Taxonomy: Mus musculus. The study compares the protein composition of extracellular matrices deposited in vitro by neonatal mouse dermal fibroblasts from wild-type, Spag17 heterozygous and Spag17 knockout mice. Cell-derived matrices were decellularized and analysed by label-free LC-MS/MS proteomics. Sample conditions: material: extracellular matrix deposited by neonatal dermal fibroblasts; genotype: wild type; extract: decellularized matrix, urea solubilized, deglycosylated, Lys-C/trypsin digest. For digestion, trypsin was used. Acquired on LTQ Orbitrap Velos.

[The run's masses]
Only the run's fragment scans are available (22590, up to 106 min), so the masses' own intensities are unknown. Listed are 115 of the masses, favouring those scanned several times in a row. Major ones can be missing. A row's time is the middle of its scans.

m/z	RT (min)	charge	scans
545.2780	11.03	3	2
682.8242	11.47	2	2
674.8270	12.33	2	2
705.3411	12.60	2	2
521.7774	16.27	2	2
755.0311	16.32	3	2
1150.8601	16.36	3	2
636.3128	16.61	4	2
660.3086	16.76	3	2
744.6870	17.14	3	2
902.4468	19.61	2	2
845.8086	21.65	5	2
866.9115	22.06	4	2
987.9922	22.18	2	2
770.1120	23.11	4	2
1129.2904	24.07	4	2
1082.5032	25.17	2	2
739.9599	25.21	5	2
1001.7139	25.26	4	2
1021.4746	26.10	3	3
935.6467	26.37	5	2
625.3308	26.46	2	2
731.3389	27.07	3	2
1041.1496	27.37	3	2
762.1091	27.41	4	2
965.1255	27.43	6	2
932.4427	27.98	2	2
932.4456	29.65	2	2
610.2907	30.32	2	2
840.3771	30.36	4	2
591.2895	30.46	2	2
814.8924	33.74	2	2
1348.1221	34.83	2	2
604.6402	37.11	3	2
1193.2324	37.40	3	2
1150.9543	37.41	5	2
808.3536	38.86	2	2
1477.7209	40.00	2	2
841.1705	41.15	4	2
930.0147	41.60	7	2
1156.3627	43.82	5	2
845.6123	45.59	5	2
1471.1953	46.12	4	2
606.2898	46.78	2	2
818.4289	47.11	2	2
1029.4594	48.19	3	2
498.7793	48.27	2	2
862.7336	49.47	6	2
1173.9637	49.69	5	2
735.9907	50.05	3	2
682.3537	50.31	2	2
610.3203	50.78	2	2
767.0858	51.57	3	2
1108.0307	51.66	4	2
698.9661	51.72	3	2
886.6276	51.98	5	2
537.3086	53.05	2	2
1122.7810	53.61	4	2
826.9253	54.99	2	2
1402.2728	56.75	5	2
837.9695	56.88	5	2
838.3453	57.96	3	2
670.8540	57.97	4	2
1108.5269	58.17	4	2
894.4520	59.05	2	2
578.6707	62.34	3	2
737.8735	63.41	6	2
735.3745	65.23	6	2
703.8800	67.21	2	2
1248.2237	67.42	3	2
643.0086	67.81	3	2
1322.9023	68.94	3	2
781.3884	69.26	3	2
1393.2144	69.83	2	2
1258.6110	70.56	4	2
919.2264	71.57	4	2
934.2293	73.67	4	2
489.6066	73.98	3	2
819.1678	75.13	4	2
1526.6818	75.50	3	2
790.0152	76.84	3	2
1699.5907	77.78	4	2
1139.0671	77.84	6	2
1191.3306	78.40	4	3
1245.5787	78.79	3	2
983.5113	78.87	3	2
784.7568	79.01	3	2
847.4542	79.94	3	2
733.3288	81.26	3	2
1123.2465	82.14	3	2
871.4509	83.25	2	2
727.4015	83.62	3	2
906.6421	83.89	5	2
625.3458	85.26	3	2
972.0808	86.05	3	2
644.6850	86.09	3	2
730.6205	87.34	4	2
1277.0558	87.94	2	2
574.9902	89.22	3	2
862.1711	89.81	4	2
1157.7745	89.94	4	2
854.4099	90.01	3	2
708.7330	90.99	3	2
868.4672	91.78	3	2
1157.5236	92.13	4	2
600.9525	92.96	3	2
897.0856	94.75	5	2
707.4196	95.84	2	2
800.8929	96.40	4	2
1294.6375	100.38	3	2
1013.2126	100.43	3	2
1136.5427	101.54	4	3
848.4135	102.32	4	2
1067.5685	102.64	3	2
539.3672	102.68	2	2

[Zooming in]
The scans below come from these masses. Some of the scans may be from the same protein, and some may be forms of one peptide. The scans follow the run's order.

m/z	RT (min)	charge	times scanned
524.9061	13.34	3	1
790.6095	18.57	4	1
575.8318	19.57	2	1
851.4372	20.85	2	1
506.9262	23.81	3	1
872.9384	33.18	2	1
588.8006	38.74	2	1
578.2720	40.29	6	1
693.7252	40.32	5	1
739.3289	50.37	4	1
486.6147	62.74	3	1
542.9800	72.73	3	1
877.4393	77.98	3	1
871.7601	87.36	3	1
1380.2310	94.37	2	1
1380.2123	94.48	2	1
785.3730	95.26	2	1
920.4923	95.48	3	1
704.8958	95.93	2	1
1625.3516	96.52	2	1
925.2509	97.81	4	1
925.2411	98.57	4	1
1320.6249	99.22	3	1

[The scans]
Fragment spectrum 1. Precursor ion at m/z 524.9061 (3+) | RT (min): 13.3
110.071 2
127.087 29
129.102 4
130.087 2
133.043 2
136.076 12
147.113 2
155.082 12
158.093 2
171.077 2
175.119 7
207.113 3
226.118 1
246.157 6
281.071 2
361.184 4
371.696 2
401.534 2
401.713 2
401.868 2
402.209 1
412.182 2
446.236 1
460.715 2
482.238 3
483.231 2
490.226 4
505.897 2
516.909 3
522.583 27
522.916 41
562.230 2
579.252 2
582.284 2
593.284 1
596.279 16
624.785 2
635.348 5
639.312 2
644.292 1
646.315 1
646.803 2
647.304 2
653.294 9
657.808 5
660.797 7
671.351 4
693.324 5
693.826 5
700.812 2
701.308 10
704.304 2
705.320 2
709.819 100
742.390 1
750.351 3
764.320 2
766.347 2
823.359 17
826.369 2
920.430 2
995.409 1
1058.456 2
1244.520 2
Peak identities:
175.119 → y_1 +R
361.184 → y_3 +GE
490.226 → y_4 +E
653.294 → y_5 +Y
823.359 → y_7 +P[Oxidation]G
412.182 → y_7^2
995.409 → y_9 +GD
624.785 → y_11^2 +PR
709.819 → y_13^2 +P[Oxidation]G
505.897 → y_14^3 +P
155.082 → b_2 +GP
750.351 → b_8
920.430 → b_10 +P[Oxidation]G
460.715 → b_10^2
158.093 → y_1-17
644.292 → y_12-18^2
700.812 → y_13-18^2
701.308 → y_13-17^2
127.087 → a_2
171.077 → int. P[Oxidation]G
596.279 → int. P[Oxidation]GPRGD
136.076 → Y immonium
Likeliest peptide: GPP[Oxidation]GPRGDP[Oxidation]GYEGER (favoured)

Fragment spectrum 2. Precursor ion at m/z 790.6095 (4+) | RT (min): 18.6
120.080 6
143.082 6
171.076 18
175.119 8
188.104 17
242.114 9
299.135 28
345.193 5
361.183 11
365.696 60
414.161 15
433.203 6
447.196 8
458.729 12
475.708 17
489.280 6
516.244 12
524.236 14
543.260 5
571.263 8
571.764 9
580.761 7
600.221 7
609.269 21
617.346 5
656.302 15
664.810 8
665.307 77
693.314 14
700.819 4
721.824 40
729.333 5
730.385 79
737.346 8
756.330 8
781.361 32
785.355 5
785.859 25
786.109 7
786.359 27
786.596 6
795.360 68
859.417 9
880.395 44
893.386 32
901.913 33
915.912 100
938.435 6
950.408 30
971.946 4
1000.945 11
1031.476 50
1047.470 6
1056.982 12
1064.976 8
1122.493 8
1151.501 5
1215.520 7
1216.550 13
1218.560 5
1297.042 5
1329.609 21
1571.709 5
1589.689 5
Peak identities: no ion series assigned
Likeliest peptide: not identified

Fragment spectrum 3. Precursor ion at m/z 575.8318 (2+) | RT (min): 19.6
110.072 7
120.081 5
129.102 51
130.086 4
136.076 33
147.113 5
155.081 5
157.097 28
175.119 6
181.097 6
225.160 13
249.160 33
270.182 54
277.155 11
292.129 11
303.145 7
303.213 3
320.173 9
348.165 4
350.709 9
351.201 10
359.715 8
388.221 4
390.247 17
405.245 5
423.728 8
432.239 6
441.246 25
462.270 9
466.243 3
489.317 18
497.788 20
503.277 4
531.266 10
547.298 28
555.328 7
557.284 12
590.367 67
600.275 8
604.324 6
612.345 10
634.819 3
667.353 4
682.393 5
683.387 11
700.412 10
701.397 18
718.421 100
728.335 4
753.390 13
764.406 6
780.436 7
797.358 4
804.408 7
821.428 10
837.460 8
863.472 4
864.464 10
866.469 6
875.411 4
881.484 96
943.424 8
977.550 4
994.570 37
Peak identities:
147.113 → y_1 +K
303.213 → y_2 +R
390.247 → y_3 +S
489.317 → y_4 +V
590.367 → y_5 +T
718.421 → y_6 +Q
359.715 → y_6^2
881.484 → y_7 +Y
441.246 → y_7^2
994.570 → y_8 +L
497.788 → y_8^2
157.097 → b_2 +GV
270.182 → b_3 +L
130.086 → y_1-17
700.412 → y_6-18
701.397 → y_6-17
350.709 → y_6-18^2
351.201 → y_6-17^2
863.472 → y_7-18
864.464 → y_7-17
432.239 → y_7-18^2
977.550 → y_8-17
129.102 → a_2
249.160 → int. LY-28
277.155 → int. LY
292.129 → int. YQ
136.076 → Y immonium
Likeliest peptide: GVLYQTVSRK (secure)

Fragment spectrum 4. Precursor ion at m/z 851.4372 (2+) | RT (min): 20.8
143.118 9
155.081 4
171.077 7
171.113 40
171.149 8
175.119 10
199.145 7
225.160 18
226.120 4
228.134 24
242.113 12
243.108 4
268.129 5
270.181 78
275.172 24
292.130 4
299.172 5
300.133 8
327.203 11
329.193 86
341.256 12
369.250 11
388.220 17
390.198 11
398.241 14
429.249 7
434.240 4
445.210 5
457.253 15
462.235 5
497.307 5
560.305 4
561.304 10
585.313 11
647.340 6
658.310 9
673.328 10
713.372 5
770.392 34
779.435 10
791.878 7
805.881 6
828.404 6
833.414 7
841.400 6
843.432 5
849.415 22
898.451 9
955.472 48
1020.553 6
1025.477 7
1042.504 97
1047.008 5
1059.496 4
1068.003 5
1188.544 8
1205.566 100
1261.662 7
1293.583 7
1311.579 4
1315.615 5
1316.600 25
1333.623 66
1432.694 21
Peak identities:
175.119 → y_1 +R
329.193 → y_3 +PG
457.253 → y_4 +Q
585.313 → y_5 +Q
713.372 → y_6 +Q
770.392 → y_7 +G
898.451 → y_8 +Q
955.472 → y_9 +G
1042.504 → y_10 +S
1205.566 → y_11 +Y
1333.623 → y_12 +Q
1432.694 → y_13 +V
171.113 → b_2 +VA
270.181 → b_3 +V
369.250 → b_4 +V
497.307 → b_5 +Q
1025.477 → y_10-17
1188.544 → y_11-17
1315.615 → y_12-18
1316.600 → y_12-17
658.310 → y_12-18^2
143.118 → a_2
341.256 → a_4
155.081 → int. PG
171.149 → int. VV-28
199.145 → int. VV
226.120 → int. QP
228.134 → int. VQ
243.108 → int. GQG
292.130 → int. QY
327.203 → int. VVQ
398.241 → int. AVVQ
Likeliest peptide: VAVVQYSGQGQQQPGR (secure)

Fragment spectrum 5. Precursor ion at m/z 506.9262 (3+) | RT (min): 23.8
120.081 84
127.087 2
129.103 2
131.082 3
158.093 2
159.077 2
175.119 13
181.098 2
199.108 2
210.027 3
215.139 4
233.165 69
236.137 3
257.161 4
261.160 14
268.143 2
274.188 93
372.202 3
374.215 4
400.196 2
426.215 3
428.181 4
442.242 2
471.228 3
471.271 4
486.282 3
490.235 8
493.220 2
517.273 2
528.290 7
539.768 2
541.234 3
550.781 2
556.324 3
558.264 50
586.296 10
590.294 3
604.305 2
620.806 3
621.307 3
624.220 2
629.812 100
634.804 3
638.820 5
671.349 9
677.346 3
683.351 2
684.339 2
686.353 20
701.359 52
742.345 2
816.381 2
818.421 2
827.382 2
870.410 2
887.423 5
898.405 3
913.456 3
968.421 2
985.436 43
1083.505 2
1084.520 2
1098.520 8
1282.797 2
Peak identities:
175.119 → y_1 +R
274.188 → y_2 +V
517.273 → y_4 +QD
604.305 → y_5 +S
701.359 → y_6 +P
816.381 → y_7 +D
887.423 → y_8 +A
550.781 → y_10^2 +GR
586.296 → y_11^2 +A
629.812 → y_12^2 +S
686.353 → y_13^2 +L
261.160 → b_2 +FL
818.421 → b_8
158.093 → y_1-17
257.161 → y_2-17
683.351 → y_6-18
684.339 → y_6-17
620.806 → y_12-18^2
677.346 → y_13-18^2
233.165 → a_2
131.082 → int. SA-28
159.077 → int. SA
372.202 → int. SAGR
400.196 → int. GRAD
428.181 → int. DPSQ
120.081 → F immonium
621.307 → y_12-18^2 13C
Likeliest peptide: FLSAGRADPSQDVR (secure)

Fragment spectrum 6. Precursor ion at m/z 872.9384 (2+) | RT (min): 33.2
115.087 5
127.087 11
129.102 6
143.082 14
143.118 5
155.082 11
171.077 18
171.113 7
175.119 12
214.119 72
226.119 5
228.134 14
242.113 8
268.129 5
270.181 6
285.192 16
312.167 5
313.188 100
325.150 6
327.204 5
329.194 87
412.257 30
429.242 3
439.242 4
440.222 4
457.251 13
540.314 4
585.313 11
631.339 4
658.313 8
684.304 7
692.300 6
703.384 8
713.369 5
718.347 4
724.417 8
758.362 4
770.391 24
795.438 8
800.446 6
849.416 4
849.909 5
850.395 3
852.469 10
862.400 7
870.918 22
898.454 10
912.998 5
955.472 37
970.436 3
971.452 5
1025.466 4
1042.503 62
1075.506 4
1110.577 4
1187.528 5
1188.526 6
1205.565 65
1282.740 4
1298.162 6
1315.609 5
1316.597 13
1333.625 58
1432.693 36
Compared with scan 4, the neutral mass is about 43.00 Da heavier. The peaks in common include scan 4's y_6, y_7, y_8, y_9, y_10, y_11, y_12 and y_13. Moved by the same mass: scan 4's b_2 to 214.119, b_3 to 313.188, b_4 to 412.257, b_5 to 540.314.
Peak identities:
175.119 → y_1 +R
329.194 → y_3 +PG
457.251 → y_4 +Q
585.313 → y_5 +Q
713.369 → y_6 +Q
770.391 → y_7 +G
898.454 → y_8 +Q
955.472 → y_9 +G
1042.503 → y_10 +S
1205.565 → y_11 +Y
1333.625 → y_12 +Q
1432.693 → y_13 +V
143.082 → b_1 +[Carbamyl]-V
214.119 → b_2 +A
313.188 → b_3 +V
412.257 → b_4 +V
540.314 → b_5 +Q
703.384 → b_6 +Y
312.167 → y_3-17
439.242 → y_4-18
440.222 → y_4-17
1315.609 → y_12-18
1316.597 → y_12-17
658.313 → y_12-18^2
115.087 → a_1
285.192 → a_3
127.087 → int. PG-28
143.118 → int. AV-28
155.082 → int. PG
171.113 → int. AV
226.119 → int. QP
228.134 → int. VQ
270.181 → int. AVV
327.204 → int. VVQ
Likeliest peptide: [Carbamyl]-VAVVQYSGQGQQQPGR (probable)

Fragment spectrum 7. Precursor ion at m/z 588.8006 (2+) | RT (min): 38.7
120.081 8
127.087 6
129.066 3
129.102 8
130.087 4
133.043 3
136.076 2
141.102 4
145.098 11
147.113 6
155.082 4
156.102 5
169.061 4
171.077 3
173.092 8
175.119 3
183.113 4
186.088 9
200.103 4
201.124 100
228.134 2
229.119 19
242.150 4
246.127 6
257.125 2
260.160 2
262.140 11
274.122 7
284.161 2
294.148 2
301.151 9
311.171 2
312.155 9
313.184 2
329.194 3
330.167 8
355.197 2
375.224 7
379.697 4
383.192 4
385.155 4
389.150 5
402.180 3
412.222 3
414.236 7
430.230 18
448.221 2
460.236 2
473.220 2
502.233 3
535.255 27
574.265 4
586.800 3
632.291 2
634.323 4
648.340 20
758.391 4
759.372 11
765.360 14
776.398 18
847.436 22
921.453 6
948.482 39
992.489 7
Peak identities:
147.113 → y_1 +K
262.140 → y_2 +D
375.224 → y_3 +I
535.255 → y_4 +C[Carbamidomethyl]
648.340 → y_5 +I
776.398 → y_6 +Q
847.436 → y_7 +A
948.482 → y_8 +T
229.119 → b_2 +N[Deamidated]I
330.167 → b_3 +T
129.102 → y_1-18
130.087 → y_1-17
758.391 → y_6-18
759.372 → y_6-17
379.697 → y_6-18^2
312.155 → b_3-18
383.192 → b_4-18
201.124 → a_2
145.098 → int. TA-28
155.082 → int. TA-18
173.092 → int. TA
200.103 → int. AQ
242.150 → int. QI
246.127 → int. IC[Carbamidomethyl]-28
274.122 → int. IC[Carbamidomethyl]
301.151 → int. TAQ
389.150 → int. C[Carbamidomethyl]ID
402.180 → int. QIC[Carbamidomethyl]
414.236 → int. ITAQ
473.220 → int. AQIC[Carbamidomethyl]
502.233 → int. IC[Carbamidomethyl]ID
133.043 → C(cam) immonium
Likeliest peptide: N[Deamidated]ITAQIC[Carbamidomethyl]IDK (secure)

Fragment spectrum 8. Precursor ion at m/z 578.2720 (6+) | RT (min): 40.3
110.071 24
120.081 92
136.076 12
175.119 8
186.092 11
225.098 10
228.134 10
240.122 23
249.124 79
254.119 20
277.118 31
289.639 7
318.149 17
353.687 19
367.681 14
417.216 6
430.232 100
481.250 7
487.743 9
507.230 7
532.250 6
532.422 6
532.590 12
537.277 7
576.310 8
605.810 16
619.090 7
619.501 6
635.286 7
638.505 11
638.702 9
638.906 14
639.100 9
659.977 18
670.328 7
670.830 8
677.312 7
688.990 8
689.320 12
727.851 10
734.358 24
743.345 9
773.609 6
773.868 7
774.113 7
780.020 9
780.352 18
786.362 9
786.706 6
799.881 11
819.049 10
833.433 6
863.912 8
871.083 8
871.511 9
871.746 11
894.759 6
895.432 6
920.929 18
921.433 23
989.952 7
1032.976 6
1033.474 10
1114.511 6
Peak identities:
175.119 → y_1 +R
430.232 → y_7^2
487.743 → y_8^2 +D
537.277 → y_9^2 +V
605.810 → y_10^2 +H
670.328 → y_11^2 +E
734.358 → y_12^2 +Q
799.881 → y_13^2 +M
863.912 → y_14^2 +Q
920.929 → y_15^2 +N
659.977 → y_16^3 +H
1032.976 → y_17^2 +S
688.990 → y_17^3
1114.511 → y_18^2 +Y
743.345 → y_18^3
819.049 → y_20^3 +VQ
871.083 → y_22^3 +GV
894.759 → y_23^3 +A
532.250 → y_28^6
277.118 → b_2 +FE
249.124 → a_2
225.098 → int. SH
228.134 → int. VQ
507.230 → int. PGQSH
110.071 → H immonium
120.081 → F immonium
136.076 → Y immonium
532.422 → y_28^6 13C
532.590 → y_28^6 13C2
670.830 → y_11^2 13C
689.320 → y_17^3 13C
921.433 → y_15^2 13C
1033.474 → y_17^2 13C
Likeliest peptide: FEPGQSHAGVVQYSHNQMQEHVDMRSPNVR (secure)

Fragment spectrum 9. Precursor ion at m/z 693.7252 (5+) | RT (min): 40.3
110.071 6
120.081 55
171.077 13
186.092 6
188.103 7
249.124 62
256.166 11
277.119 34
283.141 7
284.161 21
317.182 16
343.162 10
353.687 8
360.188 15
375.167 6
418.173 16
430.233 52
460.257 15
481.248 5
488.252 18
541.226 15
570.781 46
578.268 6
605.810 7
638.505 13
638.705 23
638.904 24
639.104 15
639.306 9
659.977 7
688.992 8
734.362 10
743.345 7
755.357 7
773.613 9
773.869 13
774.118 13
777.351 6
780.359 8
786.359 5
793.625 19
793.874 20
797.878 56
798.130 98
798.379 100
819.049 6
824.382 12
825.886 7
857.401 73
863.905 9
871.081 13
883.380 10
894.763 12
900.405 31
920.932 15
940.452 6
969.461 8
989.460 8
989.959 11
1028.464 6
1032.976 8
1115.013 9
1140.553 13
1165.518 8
Same neutral mass as scan 8, at another charge and at about the same time. Recurring here: that scan's y_15^2, y_16^3, y_17^2, y_17^3, y_18^3, y_20^3, y_22^3 and y_23^3.
Peak identities:
430.233 → y_7^2
605.810 → y_10^2 +HVD
734.362 → y_12^2 +QE
863.905 → y_14^2 +QM
920.932 → y_15^2 +N
989.460 → y_16^2 +H
659.977 → y_16^3
1032.976 → y_17^2 +S
688.992 → y_17^3
743.345 → y_18^3 +Y
819.049 → y_20^3 +VQ
871.081 → y_22^3 +GV
894.763 → y_23^3 +A
940.452 → y_24^3 +H
969.461 → y_25^3 +S
638.505 → y_28^5 +PGQ
277.119 → b_2 +FE
249.124 → a_2
256.166 → int. GVV
283.141 → int. PGQ
578.268 → int. PGQSHA
110.071 → H immonium
120.081 → F immonium
638.705 → y_28^5 13C
638.904 → y_28^5 13C2
639.104 → y_28^5 13C3
989.959 → y_16^2 13C
Likeliest peptide: FEPGQSHAGVVQYSHNQMQEHVDMRSPNVR (probable)

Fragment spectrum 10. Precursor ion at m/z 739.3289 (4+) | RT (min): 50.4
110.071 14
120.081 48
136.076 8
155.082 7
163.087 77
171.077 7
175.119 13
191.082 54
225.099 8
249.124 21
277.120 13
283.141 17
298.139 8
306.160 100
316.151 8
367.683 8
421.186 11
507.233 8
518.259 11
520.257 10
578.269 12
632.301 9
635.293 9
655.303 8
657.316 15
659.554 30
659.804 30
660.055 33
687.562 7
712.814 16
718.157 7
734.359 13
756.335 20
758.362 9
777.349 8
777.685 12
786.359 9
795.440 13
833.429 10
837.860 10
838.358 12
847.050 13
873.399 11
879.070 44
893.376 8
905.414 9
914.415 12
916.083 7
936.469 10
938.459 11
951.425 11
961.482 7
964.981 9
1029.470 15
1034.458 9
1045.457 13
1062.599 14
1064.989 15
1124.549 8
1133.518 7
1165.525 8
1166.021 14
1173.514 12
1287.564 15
Peak identities:
175.119 → y_1 +R
306.160 → y_2 +M
421.186 → y_3 +D
520.257 → y_4 +V
657.316 → y_5 +H
786.359 → y_6 +E
914.415 → y_7 +Q
1045.457 → y_8 +M
1173.514 → y_9 +Q
1287.564 → y_10 +N
712.814 → y_11^2 +H
756.335 → y_12^2 +S
837.860 → y_13^2 +Y
951.425 → y_15^2 +VQ
1029.470 → y_17^2 +GV
1064.989 → y_18^2 +A
1133.518 → y_19^2 +H
635.293 → y_22^4 +GQS
879.070 → y_23^3 +P
659.554 → y_23^4
191.082 → b_1 +[Carbamyl]-F
893.376 → y_14-17^2
163.087 → a_1
155.082 → int. PG
225.099 → int. SH
283.141 → int. PGQ
507.233 → int. PGQSH
578.269 → int. PGQSHA
110.071 → H immonium
120.081 → F immonium
136.076 → Y immonium
659.804 → y_23^4 13C
660.055 → y_23^4 13C2
838.358 → y_13^2 13C
Likeliest peptide: [Carbamyl]-FEPGQSHAGVVQYSHNQMQEHVDMR (uncertain)

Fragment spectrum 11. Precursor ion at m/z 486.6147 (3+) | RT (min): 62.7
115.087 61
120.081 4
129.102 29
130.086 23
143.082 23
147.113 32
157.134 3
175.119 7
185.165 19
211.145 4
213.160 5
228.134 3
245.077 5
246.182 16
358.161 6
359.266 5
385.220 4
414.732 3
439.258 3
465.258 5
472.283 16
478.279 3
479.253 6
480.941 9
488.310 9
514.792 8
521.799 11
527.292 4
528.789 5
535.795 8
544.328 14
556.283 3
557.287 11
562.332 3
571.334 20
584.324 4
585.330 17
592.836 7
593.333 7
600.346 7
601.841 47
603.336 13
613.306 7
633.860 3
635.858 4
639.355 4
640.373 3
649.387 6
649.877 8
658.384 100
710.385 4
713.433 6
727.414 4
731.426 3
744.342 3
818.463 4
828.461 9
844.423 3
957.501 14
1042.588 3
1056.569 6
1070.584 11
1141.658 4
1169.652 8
Peak identities:
147.113 → y_1 +K
246.182 → y_2 +V
359.266 → y_3 +L
488.310 → y_4 +E
603.336 → y_5 +D
731.426 → y_6 +K
818.463 → y_7 +S
544.328 → y_9^2 +RL
601.841 → y_10^2 +D
658.384 → y_11^2 +I
439.258 → y_11^3
143.082 → b_1 +[Carbamyl]-V
527.292 → b_4 +IDR
640.373 → b_5 +L
727.414 → b_6 +S
129.102 → y_1-18
130.086 → y_1-17
585.330 → y_5-18
592.836 → y_10-18^2
593.333 → y_10-17^2
710.385 → b_6-17
115.087 → a_1
480.941 → parent-17^3
185.165 → int. LV-28
213.160 → int. LV
245.077 → int. DE
358.161 → int. DEL
385.220 → int. IDR
Likeliest peptide: [Carbamyl]-VIDRLSKDELVK (probable)

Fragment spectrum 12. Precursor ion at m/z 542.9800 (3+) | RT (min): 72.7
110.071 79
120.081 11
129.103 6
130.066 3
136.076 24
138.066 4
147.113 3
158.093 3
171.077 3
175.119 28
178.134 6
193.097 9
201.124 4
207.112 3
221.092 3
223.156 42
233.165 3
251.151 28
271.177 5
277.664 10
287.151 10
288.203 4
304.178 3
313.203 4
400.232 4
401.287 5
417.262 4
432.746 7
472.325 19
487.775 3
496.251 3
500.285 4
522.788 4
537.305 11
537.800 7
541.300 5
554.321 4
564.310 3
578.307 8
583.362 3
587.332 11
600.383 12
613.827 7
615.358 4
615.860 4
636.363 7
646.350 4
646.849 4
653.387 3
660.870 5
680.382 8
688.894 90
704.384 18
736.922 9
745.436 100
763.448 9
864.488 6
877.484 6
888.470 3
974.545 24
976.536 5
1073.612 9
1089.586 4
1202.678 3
Peak identities:
175.119 → y_1 +R
288.203 → y_2 +L
401.287 → y_3 +L
472.325 → y_4 +A
600.383 → y_5 +Q
763.448 → y_6 +Y
877.484 → y_7 +N
974.545 → y_8 +P
487.775 → y_8^2
1073.612 → y_9 +V
537.305 → y_9^2
615.358 → y_10^2 +R
688.894 → y_11^2 +F
745.436 → y_12^2 +L
251.151 → b_2 +HL
554.321 → b_4 +FR
277.664 → b_4^2
653.387 → b_5 +V
864.488 → b_7 +PN
432.746 → b_7^2
578.307 → b_9^2 +YQ
613.827 → b_10^2 +A
158.093 → y_1-17
271.177 → y_2-17
583.362 → y_5-17
680.382 → y_11-17^2
736.922 → y_12-17^2
636.363 → b_5-17
223.156 → a_2
304.178 → int. FR
417.262 → int. LFR
110.071 → H immonium
120.081 → F immonium
136.076 → Y immonium
615.860 → y_10^2 13C
Likeliest peptide: HLFRVPNYQALLR (secure)

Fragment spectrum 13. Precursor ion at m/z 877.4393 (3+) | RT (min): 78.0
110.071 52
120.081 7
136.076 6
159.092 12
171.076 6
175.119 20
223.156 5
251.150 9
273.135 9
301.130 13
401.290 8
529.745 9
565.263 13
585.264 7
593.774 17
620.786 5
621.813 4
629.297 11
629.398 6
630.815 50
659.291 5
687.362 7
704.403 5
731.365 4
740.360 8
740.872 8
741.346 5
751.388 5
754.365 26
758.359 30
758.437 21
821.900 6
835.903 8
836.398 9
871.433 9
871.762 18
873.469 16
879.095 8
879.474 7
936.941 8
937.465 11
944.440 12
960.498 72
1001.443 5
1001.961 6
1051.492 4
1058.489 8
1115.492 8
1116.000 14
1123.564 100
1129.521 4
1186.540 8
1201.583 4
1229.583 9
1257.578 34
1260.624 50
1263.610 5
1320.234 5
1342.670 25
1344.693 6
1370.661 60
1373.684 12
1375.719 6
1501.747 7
Peak identities:
175.119 → y_1 +R
401.290 → y_3 +II
629.398 → y_5 +VE
758.437 → y_6 +E
873.469 → y_7 +D
960.498 → y_8 +S
1123.564 → y_9 +Y
1260.624 → y_10 +H
630.815 → y_10^2
687.362 → y_11^2 +L
751.388 → y_13^2 +GA
659.291 → b_5
758.359 → b_6 +V
944.440 → b_7 +W
1058.489 → b_8 +N
529.745 → b_8^2
1129.521 → b_9 +A
565.263 → b_9^2
1186.540 → b_10 +G
593.774 → b_10^2
1257.578 → b_11 +A
629.297 → b_11^2
1370.661 → b_12 +L
754.365 → b_13^2 +H
835.903 → b_14^2 +Y
1001.443 → b_17^2 +SDE
1115.492 → b_19^2 +VE
621.813 → y_10-18^2
585.264 → b_10-17^2
620.786 → b_11-17^2
1229.583 → a_11
1342.670 → a_12
871.433 → parent-18^3
871.762 → parent-17^3
223.156 → int. LH-28
251.150 → int. LH
273.135 → int. WN-28
301.130 → int. WN
110.071 → H immonium
136.076 → Y immonium
159.092 → W immonium
836.398 → b_14^2 13C
1116.000 → b_19^2 13C
Likeliest peptide: C[Carbamidomethyl]DRNLVWNAGALHYSDEVEIIR (probable)

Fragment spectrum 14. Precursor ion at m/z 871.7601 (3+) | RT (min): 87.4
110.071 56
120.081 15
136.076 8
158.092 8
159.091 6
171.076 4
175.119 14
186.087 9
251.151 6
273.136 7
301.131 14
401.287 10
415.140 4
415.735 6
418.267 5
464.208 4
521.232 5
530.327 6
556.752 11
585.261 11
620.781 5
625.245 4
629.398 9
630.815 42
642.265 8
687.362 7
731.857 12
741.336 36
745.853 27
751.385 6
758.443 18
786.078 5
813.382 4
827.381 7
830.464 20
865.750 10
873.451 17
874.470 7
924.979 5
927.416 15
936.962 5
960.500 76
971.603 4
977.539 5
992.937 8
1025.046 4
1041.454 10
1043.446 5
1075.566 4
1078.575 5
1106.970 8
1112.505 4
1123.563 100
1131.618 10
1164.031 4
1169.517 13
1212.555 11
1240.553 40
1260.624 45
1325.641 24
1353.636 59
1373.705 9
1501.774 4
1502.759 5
Against scan 13, this peptide measures about 17.04 Da lighter. Shared peaks include that scan's y_5, y_6, y_8, y_9, y_10, y_10^2, y_11^2 and y_13^2. Moved by the same mass, divided by the ion's charge: scan 13's b_5 to 642.265, b_6 to 741.336, b_7 to 927.416, b_8 to 1041.454, b_8^2 to 521.232.
Peak identities:
175.119 → y_1 +R
401.287 → y_3 +II
530.327 → y_4 +E
629.398 → y_5 +V
758.443 → y_6 +E
960.500 → y_8 +SD
1123.563 → y_9 +Y
1260.624 → y_10 +H
630.815 → y_10^2
1373.705 → y_11 +L
687.362 → y_11^2
1501.774 → y_13 +GA
751.385 → y_13^2
936.962 → y_16^2 +WNA
415.140 → b_3 +C[Pyro-carbamidomethyl]DR
642.265 → b_5 +NL
741.336 → b_6 +V
927.416 → b_7 +W
464.208 → b_7^2
1041.454 → b_8 +N
521.232 → b_8^2
556.752 → b_9^2 +A
1169.517 → b_10 +G
585.261 → b_10^2
1240.553 → b_11 +A
620.781 → b_11^2
1353.636 → b_12 +L
745.853 → b_13^2 +H
827.381 → b_14^2 +Y
992.937 → b_17^2 +SDE
158.092 → y_1-17
625.245 → b_5-17
1212.555 → a_11
1325.641 → a_12
865.750 → parent-18^3
186.087 → int. NA
251.151 → int. LH
273.136 → int. WN-28
301.131 → int. WN
110.071 → H immonium
136.076 → Y immonium
159.091 → W immonium
Likeliest peptide: C[Pyro-carbamidomethyl]DRNLVWNAGALHYSDEVEIIR (favoured)

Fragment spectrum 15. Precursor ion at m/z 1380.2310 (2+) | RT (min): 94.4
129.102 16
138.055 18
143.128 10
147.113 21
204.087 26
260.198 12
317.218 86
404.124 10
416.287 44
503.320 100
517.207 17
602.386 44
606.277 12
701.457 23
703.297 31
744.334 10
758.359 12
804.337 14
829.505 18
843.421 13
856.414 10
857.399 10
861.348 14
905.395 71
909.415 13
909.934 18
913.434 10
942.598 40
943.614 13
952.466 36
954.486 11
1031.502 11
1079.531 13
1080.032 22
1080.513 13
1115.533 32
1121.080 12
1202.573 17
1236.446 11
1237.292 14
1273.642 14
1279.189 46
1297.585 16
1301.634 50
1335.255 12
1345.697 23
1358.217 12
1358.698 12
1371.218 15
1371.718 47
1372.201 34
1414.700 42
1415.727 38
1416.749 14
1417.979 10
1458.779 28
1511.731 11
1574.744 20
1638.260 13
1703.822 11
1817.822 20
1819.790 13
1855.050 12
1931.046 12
Peak identities:
147.113 → y_1 +K
260.198 → y_2 +I
317.218 → y_3 +G
416.287 → y_4 +V
503.320 → y_5 +S
602.386 → y_6 +V
701.457 → y_7 +V
829.505 → y_8 +Q
942.598 → y_9 +I
1345.697 → y_13
1458.779 → y_14 +L
1855.050 → y_18
1279.189 → y_24^2
703.297 → b_6
804.337 → b_7 +T
905.395 → b_8 +T
1115.533 → b_10 +PL
1202.573 → b_11 +S
1301.634 → b_12 +V
1414.700 → b_13 +L
1574.744 → b_14 +C[Carbamidomethyl]
1817.822 → b_17 +GAD
909.415 → b_17^2
1079.531 → b_20^2 +IQV
129.102 → y_1-18
1273.642 → a_12
1371.218 → parent-18^2
1371.718 → parent-17^2
404.124 → int. C[Carbamidomethyl]GAD
1080.032 → b_20^2 13C
Likeliest peptide: SDTQRDTTPLSVLC[Carbamidomethyl]GADIQVVSVGIK (probable)

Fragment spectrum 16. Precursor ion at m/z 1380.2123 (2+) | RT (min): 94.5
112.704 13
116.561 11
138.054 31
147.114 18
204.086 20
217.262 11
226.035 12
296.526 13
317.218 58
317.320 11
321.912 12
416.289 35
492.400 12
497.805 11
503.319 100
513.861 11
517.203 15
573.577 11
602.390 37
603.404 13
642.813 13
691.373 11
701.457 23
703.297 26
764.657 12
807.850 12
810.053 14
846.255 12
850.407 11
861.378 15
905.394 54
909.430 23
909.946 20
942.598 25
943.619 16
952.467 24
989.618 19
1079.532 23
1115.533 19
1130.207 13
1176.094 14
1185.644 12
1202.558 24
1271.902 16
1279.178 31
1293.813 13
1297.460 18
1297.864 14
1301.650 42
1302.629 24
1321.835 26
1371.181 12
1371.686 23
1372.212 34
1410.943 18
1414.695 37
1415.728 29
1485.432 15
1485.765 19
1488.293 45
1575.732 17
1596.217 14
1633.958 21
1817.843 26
Same precursor as scan 15 and at about the same time. The peaks in common include that scan's y_1, y_3, y_4, y_5, y_6, y_7, y_9 and y_24^2.
Peak identities:
147.114 → y_1 +K
317.218 → y_3 +GI
416.289 → y_4 +V
503.319 → y_5 +S
602.390 → y_6 +V
701.457 → y_7 +V
942.598 → y_9 +IQ
1279.178 → y_24^2
703.297 → b_6
905.394 → b_8 +TT
1115.533 → b_10 +PL
1202.558 → b_11 +S
1301.650 → b_12 +V
1414.695 → b_13 +L
1817.843 → b_17
909.430 → b_17^2
1079.532 → b_20^2 +IQV
1371.686 → parent-17^2
Likeliest peptide: SDTQRDTTPLSVLC[Carbamidomethyl]GADIQVVSVGIK (secure)

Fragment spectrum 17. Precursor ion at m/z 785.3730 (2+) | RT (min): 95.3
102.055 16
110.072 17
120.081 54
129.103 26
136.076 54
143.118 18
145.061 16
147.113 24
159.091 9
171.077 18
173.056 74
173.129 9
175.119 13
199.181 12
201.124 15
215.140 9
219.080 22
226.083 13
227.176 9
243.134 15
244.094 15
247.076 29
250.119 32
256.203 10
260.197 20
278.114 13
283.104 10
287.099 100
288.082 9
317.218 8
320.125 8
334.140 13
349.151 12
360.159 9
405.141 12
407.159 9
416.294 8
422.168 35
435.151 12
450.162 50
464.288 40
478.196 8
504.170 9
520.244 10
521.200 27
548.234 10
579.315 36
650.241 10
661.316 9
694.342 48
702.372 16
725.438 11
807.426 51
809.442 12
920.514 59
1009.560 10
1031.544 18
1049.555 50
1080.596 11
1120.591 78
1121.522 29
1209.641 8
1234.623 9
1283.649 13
Peak identities:
147.113 → y_1 +K
260.197 → y_2 +L
464.288 → y_4 +GF
579.315 → y_5 +D
694.342 → y_6 +D
807.426 → y_7 +L
920.514 → y_8 +L
1049.555 → y_9 +E
1120.591 → y_10 +A
1283.649 → y_11 +Y
173.056 → b_1 +[Carbamyl]-E
287.099 → b_2 +N
450.162 → b_3 +Y
521.200 → b_4 +A
650.241 → b_5 +E
129.103 → y_1-18
1031.544 → y_9-18
504.170 → b_4-17
145.061 → a_1
422.168 → a_3
199.181 → int. LL-28
215.140 → int. EL-28
227.176 → int. LL
243.134 → int. EL
250.119 → int. NY-28
278.114 → int. NY
288.082 → int. DDG
320.125 → int. DGF
349.151 → int. NYA
435.151 → int. DDGF
478.196 → int. NYAE
102.055 → E immonium
120.081 → F immonium
136.076 → Y immonium
Likeliest peptide: [Carbamyl]-ENYAELLDDGFLK (probable)

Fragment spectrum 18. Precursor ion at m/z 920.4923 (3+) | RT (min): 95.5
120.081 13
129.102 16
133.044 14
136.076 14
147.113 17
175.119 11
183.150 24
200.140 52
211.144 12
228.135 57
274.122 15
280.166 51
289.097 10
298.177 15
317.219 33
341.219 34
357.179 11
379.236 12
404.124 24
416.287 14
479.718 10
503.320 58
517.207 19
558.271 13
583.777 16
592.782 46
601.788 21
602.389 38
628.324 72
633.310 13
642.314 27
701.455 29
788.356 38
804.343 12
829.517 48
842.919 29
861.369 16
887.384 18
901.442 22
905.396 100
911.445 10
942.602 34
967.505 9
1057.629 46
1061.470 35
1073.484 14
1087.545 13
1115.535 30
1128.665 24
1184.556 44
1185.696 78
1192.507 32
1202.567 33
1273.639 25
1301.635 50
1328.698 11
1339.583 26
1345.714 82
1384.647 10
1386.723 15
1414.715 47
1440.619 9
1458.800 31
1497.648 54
The same neutral mass as scan 15, at another charge. Shared peaks include scan 15's y_4, y_5, y_6, y_7, y_8, y_9, y_13 and y_14.
Peak identities:
147.113 → y_1 +K
317.219 → y_3 +GI
416.287 → y_4 +V
503.320 → y_5 +S
602.389 → y_6 +V
701.455 → y_7 +V
829.517 → y_8 +Q
942.602 → y_9 +I
1057.629 → y_10 +D
1128.665 → y_11 +A
1185.696 → y_12 +G
1345.714 → y_13 +C[Carbamidomethyl]
1458.800 → y_14 +L
804.343 → b_7
905.396 → b_8 +T
1115.535 → b_10 +PL
558.271 → b_10^2
1202.567 → b_11 +S
601.788 → b_11^2
1301.635 → b_12 +V
1414.715 → b_13 +L
129.102 → y_1-18
1328.698 → y_13-17
887.384 → b_8-18
1184.556 → b_11-18
592.782 → b_11-18^2
642.314 → b_12-18^2
1087.545 → a_10
1273.639 → a_12
1386.723 → a_13
183.150 → int. PL-28
211.144 → int. PL
274.122 → int. LC[Carbamidomethyl]
280.166 → int. PLS-18
289.097 → int. C[Carbamidomethyl]GA
298.177 → int. PLS
357.179 → int. DIQ
404.124 → int. C[Carbamidomethyl]GAD
133.044 → C(cam) immonium
Likeliest peptide: SDTQRDTTPLSVLC[Carbamidomethyl]GADIQVVSVGIK (probable)
Another precursor seems to contribute: NLIGTFMC[Carbamidomethyl]IC[Carbamidomethyl]PPGMAR/2 at m/z 919.43, with y_1 175.119, b_2 228.135, b_3 341.219, y_6 628.324, y_7 788.356, y_8 901.442, y_9 1061.470, y_10 1192.507, y_11 1339.583, y_12 1440.619, y_13 1497.648

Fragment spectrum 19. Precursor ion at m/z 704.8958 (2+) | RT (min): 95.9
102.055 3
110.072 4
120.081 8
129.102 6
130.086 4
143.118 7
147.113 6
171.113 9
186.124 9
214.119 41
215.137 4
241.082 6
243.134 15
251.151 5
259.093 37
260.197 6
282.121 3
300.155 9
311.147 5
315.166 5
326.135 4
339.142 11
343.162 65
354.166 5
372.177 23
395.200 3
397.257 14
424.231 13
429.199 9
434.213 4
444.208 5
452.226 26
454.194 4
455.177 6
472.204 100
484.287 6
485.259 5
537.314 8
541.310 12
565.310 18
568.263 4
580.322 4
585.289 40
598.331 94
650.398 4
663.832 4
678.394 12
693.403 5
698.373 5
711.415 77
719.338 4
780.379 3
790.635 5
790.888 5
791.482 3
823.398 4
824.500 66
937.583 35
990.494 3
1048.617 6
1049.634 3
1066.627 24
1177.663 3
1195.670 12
Peak identities:
147.113 → y_1 +K
260.197 → y_2 +L
397.257 → y_3 +H
484.287 → y_4 +S
541.310 → y_5 +G
598.331 → y_6 +G
711.415 → y_7 +I
824.500 → y_8 +L
937.583 → y_9 +L
1066.627 → y_10 +E
1195.670 → y_11 +E
214.119 → b_2 +[Carbamyl]-GL
343.162 → b_3 +E
472.204 → b_4 +E
585.289 → b_5 +L
698.373 → b_6 +L
129.102 → y_1-18
130.086 → y_1-17
580.322 → y_6-18
693.403 → y_7-18
1048.617 → y_10-18
1177.663 → y_11-18
454.194 → b_4-18
186.124 → a_2
315.166 → a_3
444.208 → a_4
143.118 → int. IG-28
171.113 → int. IG
215.137 → int. LE-28
241.082 → int. EE-18
243.134 → int. LE
251.151 → int. HL
259.093 → int. EE
282.121 → int. GSH
339.142 → int. GGSH
354.166 → int. LEE-18
372.177 → int. LEE
485.259 → int. LEEL
102.055 → E immonium
110.072 → H immonium
Likeliest peptide: [Carbamyl]-GLEELLIGGSHLK (favoured)

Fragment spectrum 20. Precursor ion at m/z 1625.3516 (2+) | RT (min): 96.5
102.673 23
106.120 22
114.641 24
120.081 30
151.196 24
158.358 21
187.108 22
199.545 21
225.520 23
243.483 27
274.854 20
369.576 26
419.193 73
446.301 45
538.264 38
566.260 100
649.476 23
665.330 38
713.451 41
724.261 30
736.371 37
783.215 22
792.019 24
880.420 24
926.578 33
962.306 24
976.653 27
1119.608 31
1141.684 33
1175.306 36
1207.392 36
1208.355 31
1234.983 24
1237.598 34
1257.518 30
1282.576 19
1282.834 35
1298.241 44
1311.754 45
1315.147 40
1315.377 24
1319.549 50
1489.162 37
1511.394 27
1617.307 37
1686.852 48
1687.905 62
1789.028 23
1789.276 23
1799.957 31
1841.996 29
Peak identities:
446.301 → y_4
713.451 → y_7 +PGI
926.578 → y_9 +GR
1141.684 → y_11 +SQ
1311.754 → y_13 +GL
1799.957 → y_17
419.193 → b_4
566.260 → b_5 +F
665.330 → b_6 +V
736.371 → b_7 +A
880.420 → b_9 +GS
187.108 → a_2
538.264 → a_5
120.081 → F immonium
Likeliest peptide: DVFGFVAGSDQLNVISC[Carbamidomethyl]QGLSQGRPGISLVK isolated at M+1 (probable)

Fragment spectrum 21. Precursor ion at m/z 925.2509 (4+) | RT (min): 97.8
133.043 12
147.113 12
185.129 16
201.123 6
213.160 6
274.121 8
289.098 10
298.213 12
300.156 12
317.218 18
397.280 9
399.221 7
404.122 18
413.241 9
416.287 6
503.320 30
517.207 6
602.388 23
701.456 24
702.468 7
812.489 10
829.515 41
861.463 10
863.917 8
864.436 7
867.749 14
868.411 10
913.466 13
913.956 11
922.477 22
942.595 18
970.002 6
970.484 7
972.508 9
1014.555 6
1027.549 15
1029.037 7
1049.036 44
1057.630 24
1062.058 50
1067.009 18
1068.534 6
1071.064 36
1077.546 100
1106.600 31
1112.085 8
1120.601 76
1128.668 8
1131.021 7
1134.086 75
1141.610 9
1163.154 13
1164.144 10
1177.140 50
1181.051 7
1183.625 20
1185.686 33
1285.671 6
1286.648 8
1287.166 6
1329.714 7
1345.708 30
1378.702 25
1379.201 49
Compared with scan 18, the neutral mass is about 938.52 Da heavier. The peaks in common include that scan's y_6, y_7, y_8, y_9, y_10, y_11, y_12 and y_13. Shifted by that mass, divided by the ion's charge: that scan's b_10^2 to 1027.549 (b_19^2 here), b_11^2 to 1071.064 (b_20^2 here).
Peak identities:
147.113 → y_1 +K
317.218 → y_3 +GI
416.287 → y_4 +V
503.320 → y_5 +S
602.388 → y_6 +V
701.456 → y_7 +V
829.515 → y_8 +Q
942.595 → y_9 +I
1057.630 → y_10 +D
1128.668 → y_11 +A
1185.686 → y_12 +G
1345.708 → y_13 +C[Carbamidomethyl]
972.508 → y_27^3
185.129 → b_2 +IA
298.213 → b_3 +L
397.280 → b_4 +V
922.477 → b_17^2
1027.549 → b_19^2 +PL
1071.064 → b_20^2 +S
1120.601 → b_21^2 +V
1177.140 → b_22^2 +L
1285.671 → b_24^2 +C[Carbamidomethyl]G
1378.702 → b_26^2 +AD
812.489 → y_8-17
913.466 → b_17-18^2
1062.058 → b_20-18^2
1112.085 → b_21-17^2
201.123 → int. LS
213.160 → int. LV
274.121 → int. LC[Carbamidomethyl]
289.098 → int. C[Carbamidomethyl]GA
300.156 → int. TTP
399.221 → int. TPLS
404.122 → int. C[Carbamidomethyl]GAD
413.241 → int. TTPL
133.043 → C(cam) immonium
1379.201 → b_26^2 13C
Likeliest peptide: IALVITDGRSDTQRDTTPLSVLC[Carbamidomethyl]GADIQVVSVGIK (secure)

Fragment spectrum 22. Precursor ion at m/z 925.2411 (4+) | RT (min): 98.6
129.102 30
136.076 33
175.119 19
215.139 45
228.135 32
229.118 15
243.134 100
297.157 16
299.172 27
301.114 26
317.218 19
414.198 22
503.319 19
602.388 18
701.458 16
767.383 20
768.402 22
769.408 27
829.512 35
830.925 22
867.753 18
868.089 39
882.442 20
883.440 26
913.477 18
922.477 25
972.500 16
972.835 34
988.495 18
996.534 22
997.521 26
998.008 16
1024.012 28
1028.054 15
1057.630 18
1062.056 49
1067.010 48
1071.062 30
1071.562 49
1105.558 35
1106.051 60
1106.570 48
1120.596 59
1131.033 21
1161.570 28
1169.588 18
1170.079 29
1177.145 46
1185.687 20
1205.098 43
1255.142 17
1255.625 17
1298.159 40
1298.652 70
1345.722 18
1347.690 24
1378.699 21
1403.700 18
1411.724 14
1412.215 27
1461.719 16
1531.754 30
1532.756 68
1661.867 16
The same precursor as scan 21. Recurring here: that scan's y_5, y_6, y_7, y_8, y_10, y_12, y_13 and y_27^3.
Peak identities:
317.218 → y_3 +GIK
503.319 → y_5 +SV
602.388 → y_6 +V
701.458 → y_7 +V
829.512 → y_8 +Q
1057.630 → y_10 +DI
1185.687 → y_12 +GA
1345.722 → y_13 +C[Carbamidomethyl]
972.500 → y_27^3
922.477 → b_17^2
1071.062 → b_20^2 +PLS
1120.596 → b_21^2 +V
1177.145 → b_22^2 +L
1378.699 → b_26^2
129.102 → y_1-18
913.477 → b_17-18^2
1062.056 → b_20-18^2
972.835 → y_27^3 13C
1071.562 → b_20^2 13C
Likeliest peptide: IALVITDGRSDTQRDTTPLSVLC[Carbamidomethyl]GADIQVVSVGIK (probable)

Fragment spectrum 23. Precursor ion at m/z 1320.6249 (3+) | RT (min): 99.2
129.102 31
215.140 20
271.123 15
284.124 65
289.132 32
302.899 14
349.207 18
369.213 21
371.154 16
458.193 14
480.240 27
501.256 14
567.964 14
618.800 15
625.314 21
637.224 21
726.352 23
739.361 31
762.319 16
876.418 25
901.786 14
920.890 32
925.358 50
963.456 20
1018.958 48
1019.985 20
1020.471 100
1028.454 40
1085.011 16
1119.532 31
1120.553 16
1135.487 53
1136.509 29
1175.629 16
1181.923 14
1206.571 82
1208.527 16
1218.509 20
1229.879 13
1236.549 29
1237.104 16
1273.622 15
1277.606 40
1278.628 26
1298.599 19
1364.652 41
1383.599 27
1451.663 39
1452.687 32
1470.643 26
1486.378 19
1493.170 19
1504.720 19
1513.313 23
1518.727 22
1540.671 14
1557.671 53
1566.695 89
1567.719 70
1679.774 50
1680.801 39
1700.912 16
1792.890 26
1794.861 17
Peak identities:
349.207 → y_3 +TTK
625.314 → y_5 +FE
739.361 → y_6 +N
876.418 → y_7 +H
963.456 → y_8 +S
1020.471 → y_9 +G
1119.532 → y_10 +V
1206.571 → y_11 +S
1277.606 → y_12 +A
1364.652 → y_13 +S
1451.663 → y_14 +S
726.352 → y_14^2
1566.695 → y_15 +D
1679.774 → y_16 +L
1792.890 → y_17 +L
289.132 → b_2 +KC[Carbamidomethyl]
925.358 → b_7
1135.487 → b_9 +PI
1236.549 → b_10 +T
1383.599 → b_11 +F
1470.643 → b_12 +S
1557.671 → b_13 +S
920.890 → b_16^2 +PAD
1298.599 → b_23^2
129.102 → y_1-18
1237.104 → y_24-17^2
271.123 → b_2-18
1218.509 → b_10-18
1540.671 → b_13-17
1018.958 → b_18-18^2
215.140 → int. IT
284.124 → int. PAD
371.154 → int. SPAD
637.224 → int. PDYTC[Carbamidomethyl]
Likeliest peptide: KC[Carbamidomethyl]PDYTC[Carbamidomethyl]PITFSSPADITILLDSSASVGSHNFETTK (secure)

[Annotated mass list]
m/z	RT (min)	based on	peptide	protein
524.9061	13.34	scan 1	GPP[Oxidation]GPRGDP[Oxidation]GYEGER (uncertain)	Col6a1, if the peptide is right
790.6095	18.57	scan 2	unknown	-
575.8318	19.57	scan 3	GVLYQTVSRK	Col6a1
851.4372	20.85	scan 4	VAVVQYSGQGQQQPGR	Col6a1
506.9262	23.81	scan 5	FLSAGRADPSQDVR	Col6a1
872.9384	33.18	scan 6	[Carbamyl]-VAVVQYSGQGQQQPGR	Col6a1
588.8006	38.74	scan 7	N[Deamidated]ITAQIC[Carbamidomethyl]IDK	Col6a1
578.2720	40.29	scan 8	FEPGQSHAGVVQYSHNQMQEHVDMRSPNVR	Col6a1
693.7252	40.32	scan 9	FEPGQSHAGVVQYSHNQMQEHVDMRSPNVR	Col6a1
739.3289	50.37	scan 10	[Carbamyl]-FEPGQSHAGVVQYSHNQMQEHVDMR (uncertain)	Col6a1, if the peptide is right
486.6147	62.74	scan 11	[Carbamyl]-VIDRLSKDELVK	Col6a1
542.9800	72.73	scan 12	HLFRVPNYQALLR	Col6a1
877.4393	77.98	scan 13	C[Carbamidomethyl]DRNLVWNAGALHYSDEVEIIR	Col6a1
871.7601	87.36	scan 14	C[Pyro-carbamidomethyl]DRNLVWNAGALHYSDEVEIIR (uncertain)	Col6a1, if the peptide is right
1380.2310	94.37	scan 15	SDTQRDTTPLSVLC[Carbamidomethyl]GADIQVVSVGIK	Col6a1
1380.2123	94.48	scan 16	SDTQRDTTPLSVLC[Carbamidomethyl]GADIQVVSVGIK	Col6a1
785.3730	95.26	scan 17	[Carbamyl]-ENYAELLDDGFLK	Col6a1
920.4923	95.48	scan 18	SDTQRDTTPLSVLC[Carbamidomethyl]GADIQVVSVGIK	Col6a1
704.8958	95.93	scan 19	[Carbamyl]-GLEELLIGGSHLK (uncertain)	Col6a1, if the peptide is right
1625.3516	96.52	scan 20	DVFGFVAGSDQLNVISC[Carbamidomethyl]QGLSQGRPGISLVK isolated at M+1	Col6a1
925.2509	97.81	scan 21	IALVITDGRSDTQRDTTPLSVLC[Carbamidomethyl]GADIQVVSVGIK	Col6a1
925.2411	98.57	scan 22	IALVITDGRSDTQRDTTPLSVLC[Carbamidomethyl]GADIQVVSVGIK	Col6a1
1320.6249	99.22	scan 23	KC[Carbamidomethyl]PDYTC[Carbamidomethyl]PITFSSPADITILLDSSASVGSHNFETTK	Col6a1

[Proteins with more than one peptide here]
- Scans 3, 4, 5, 6, 7, 8, 9, 11, 12, 13, 15, 16, 17, 18, 20, 21, 22 and 23: 13 peptides of Collagen alpha-1(VI) chain (Col6a1, Q04857). These scans cover residues 79-100, 640-681, 722-846, 856-885 and 999-1021 of its 1025 residues. Scans 1, 10, 14 and 19 may belong here too.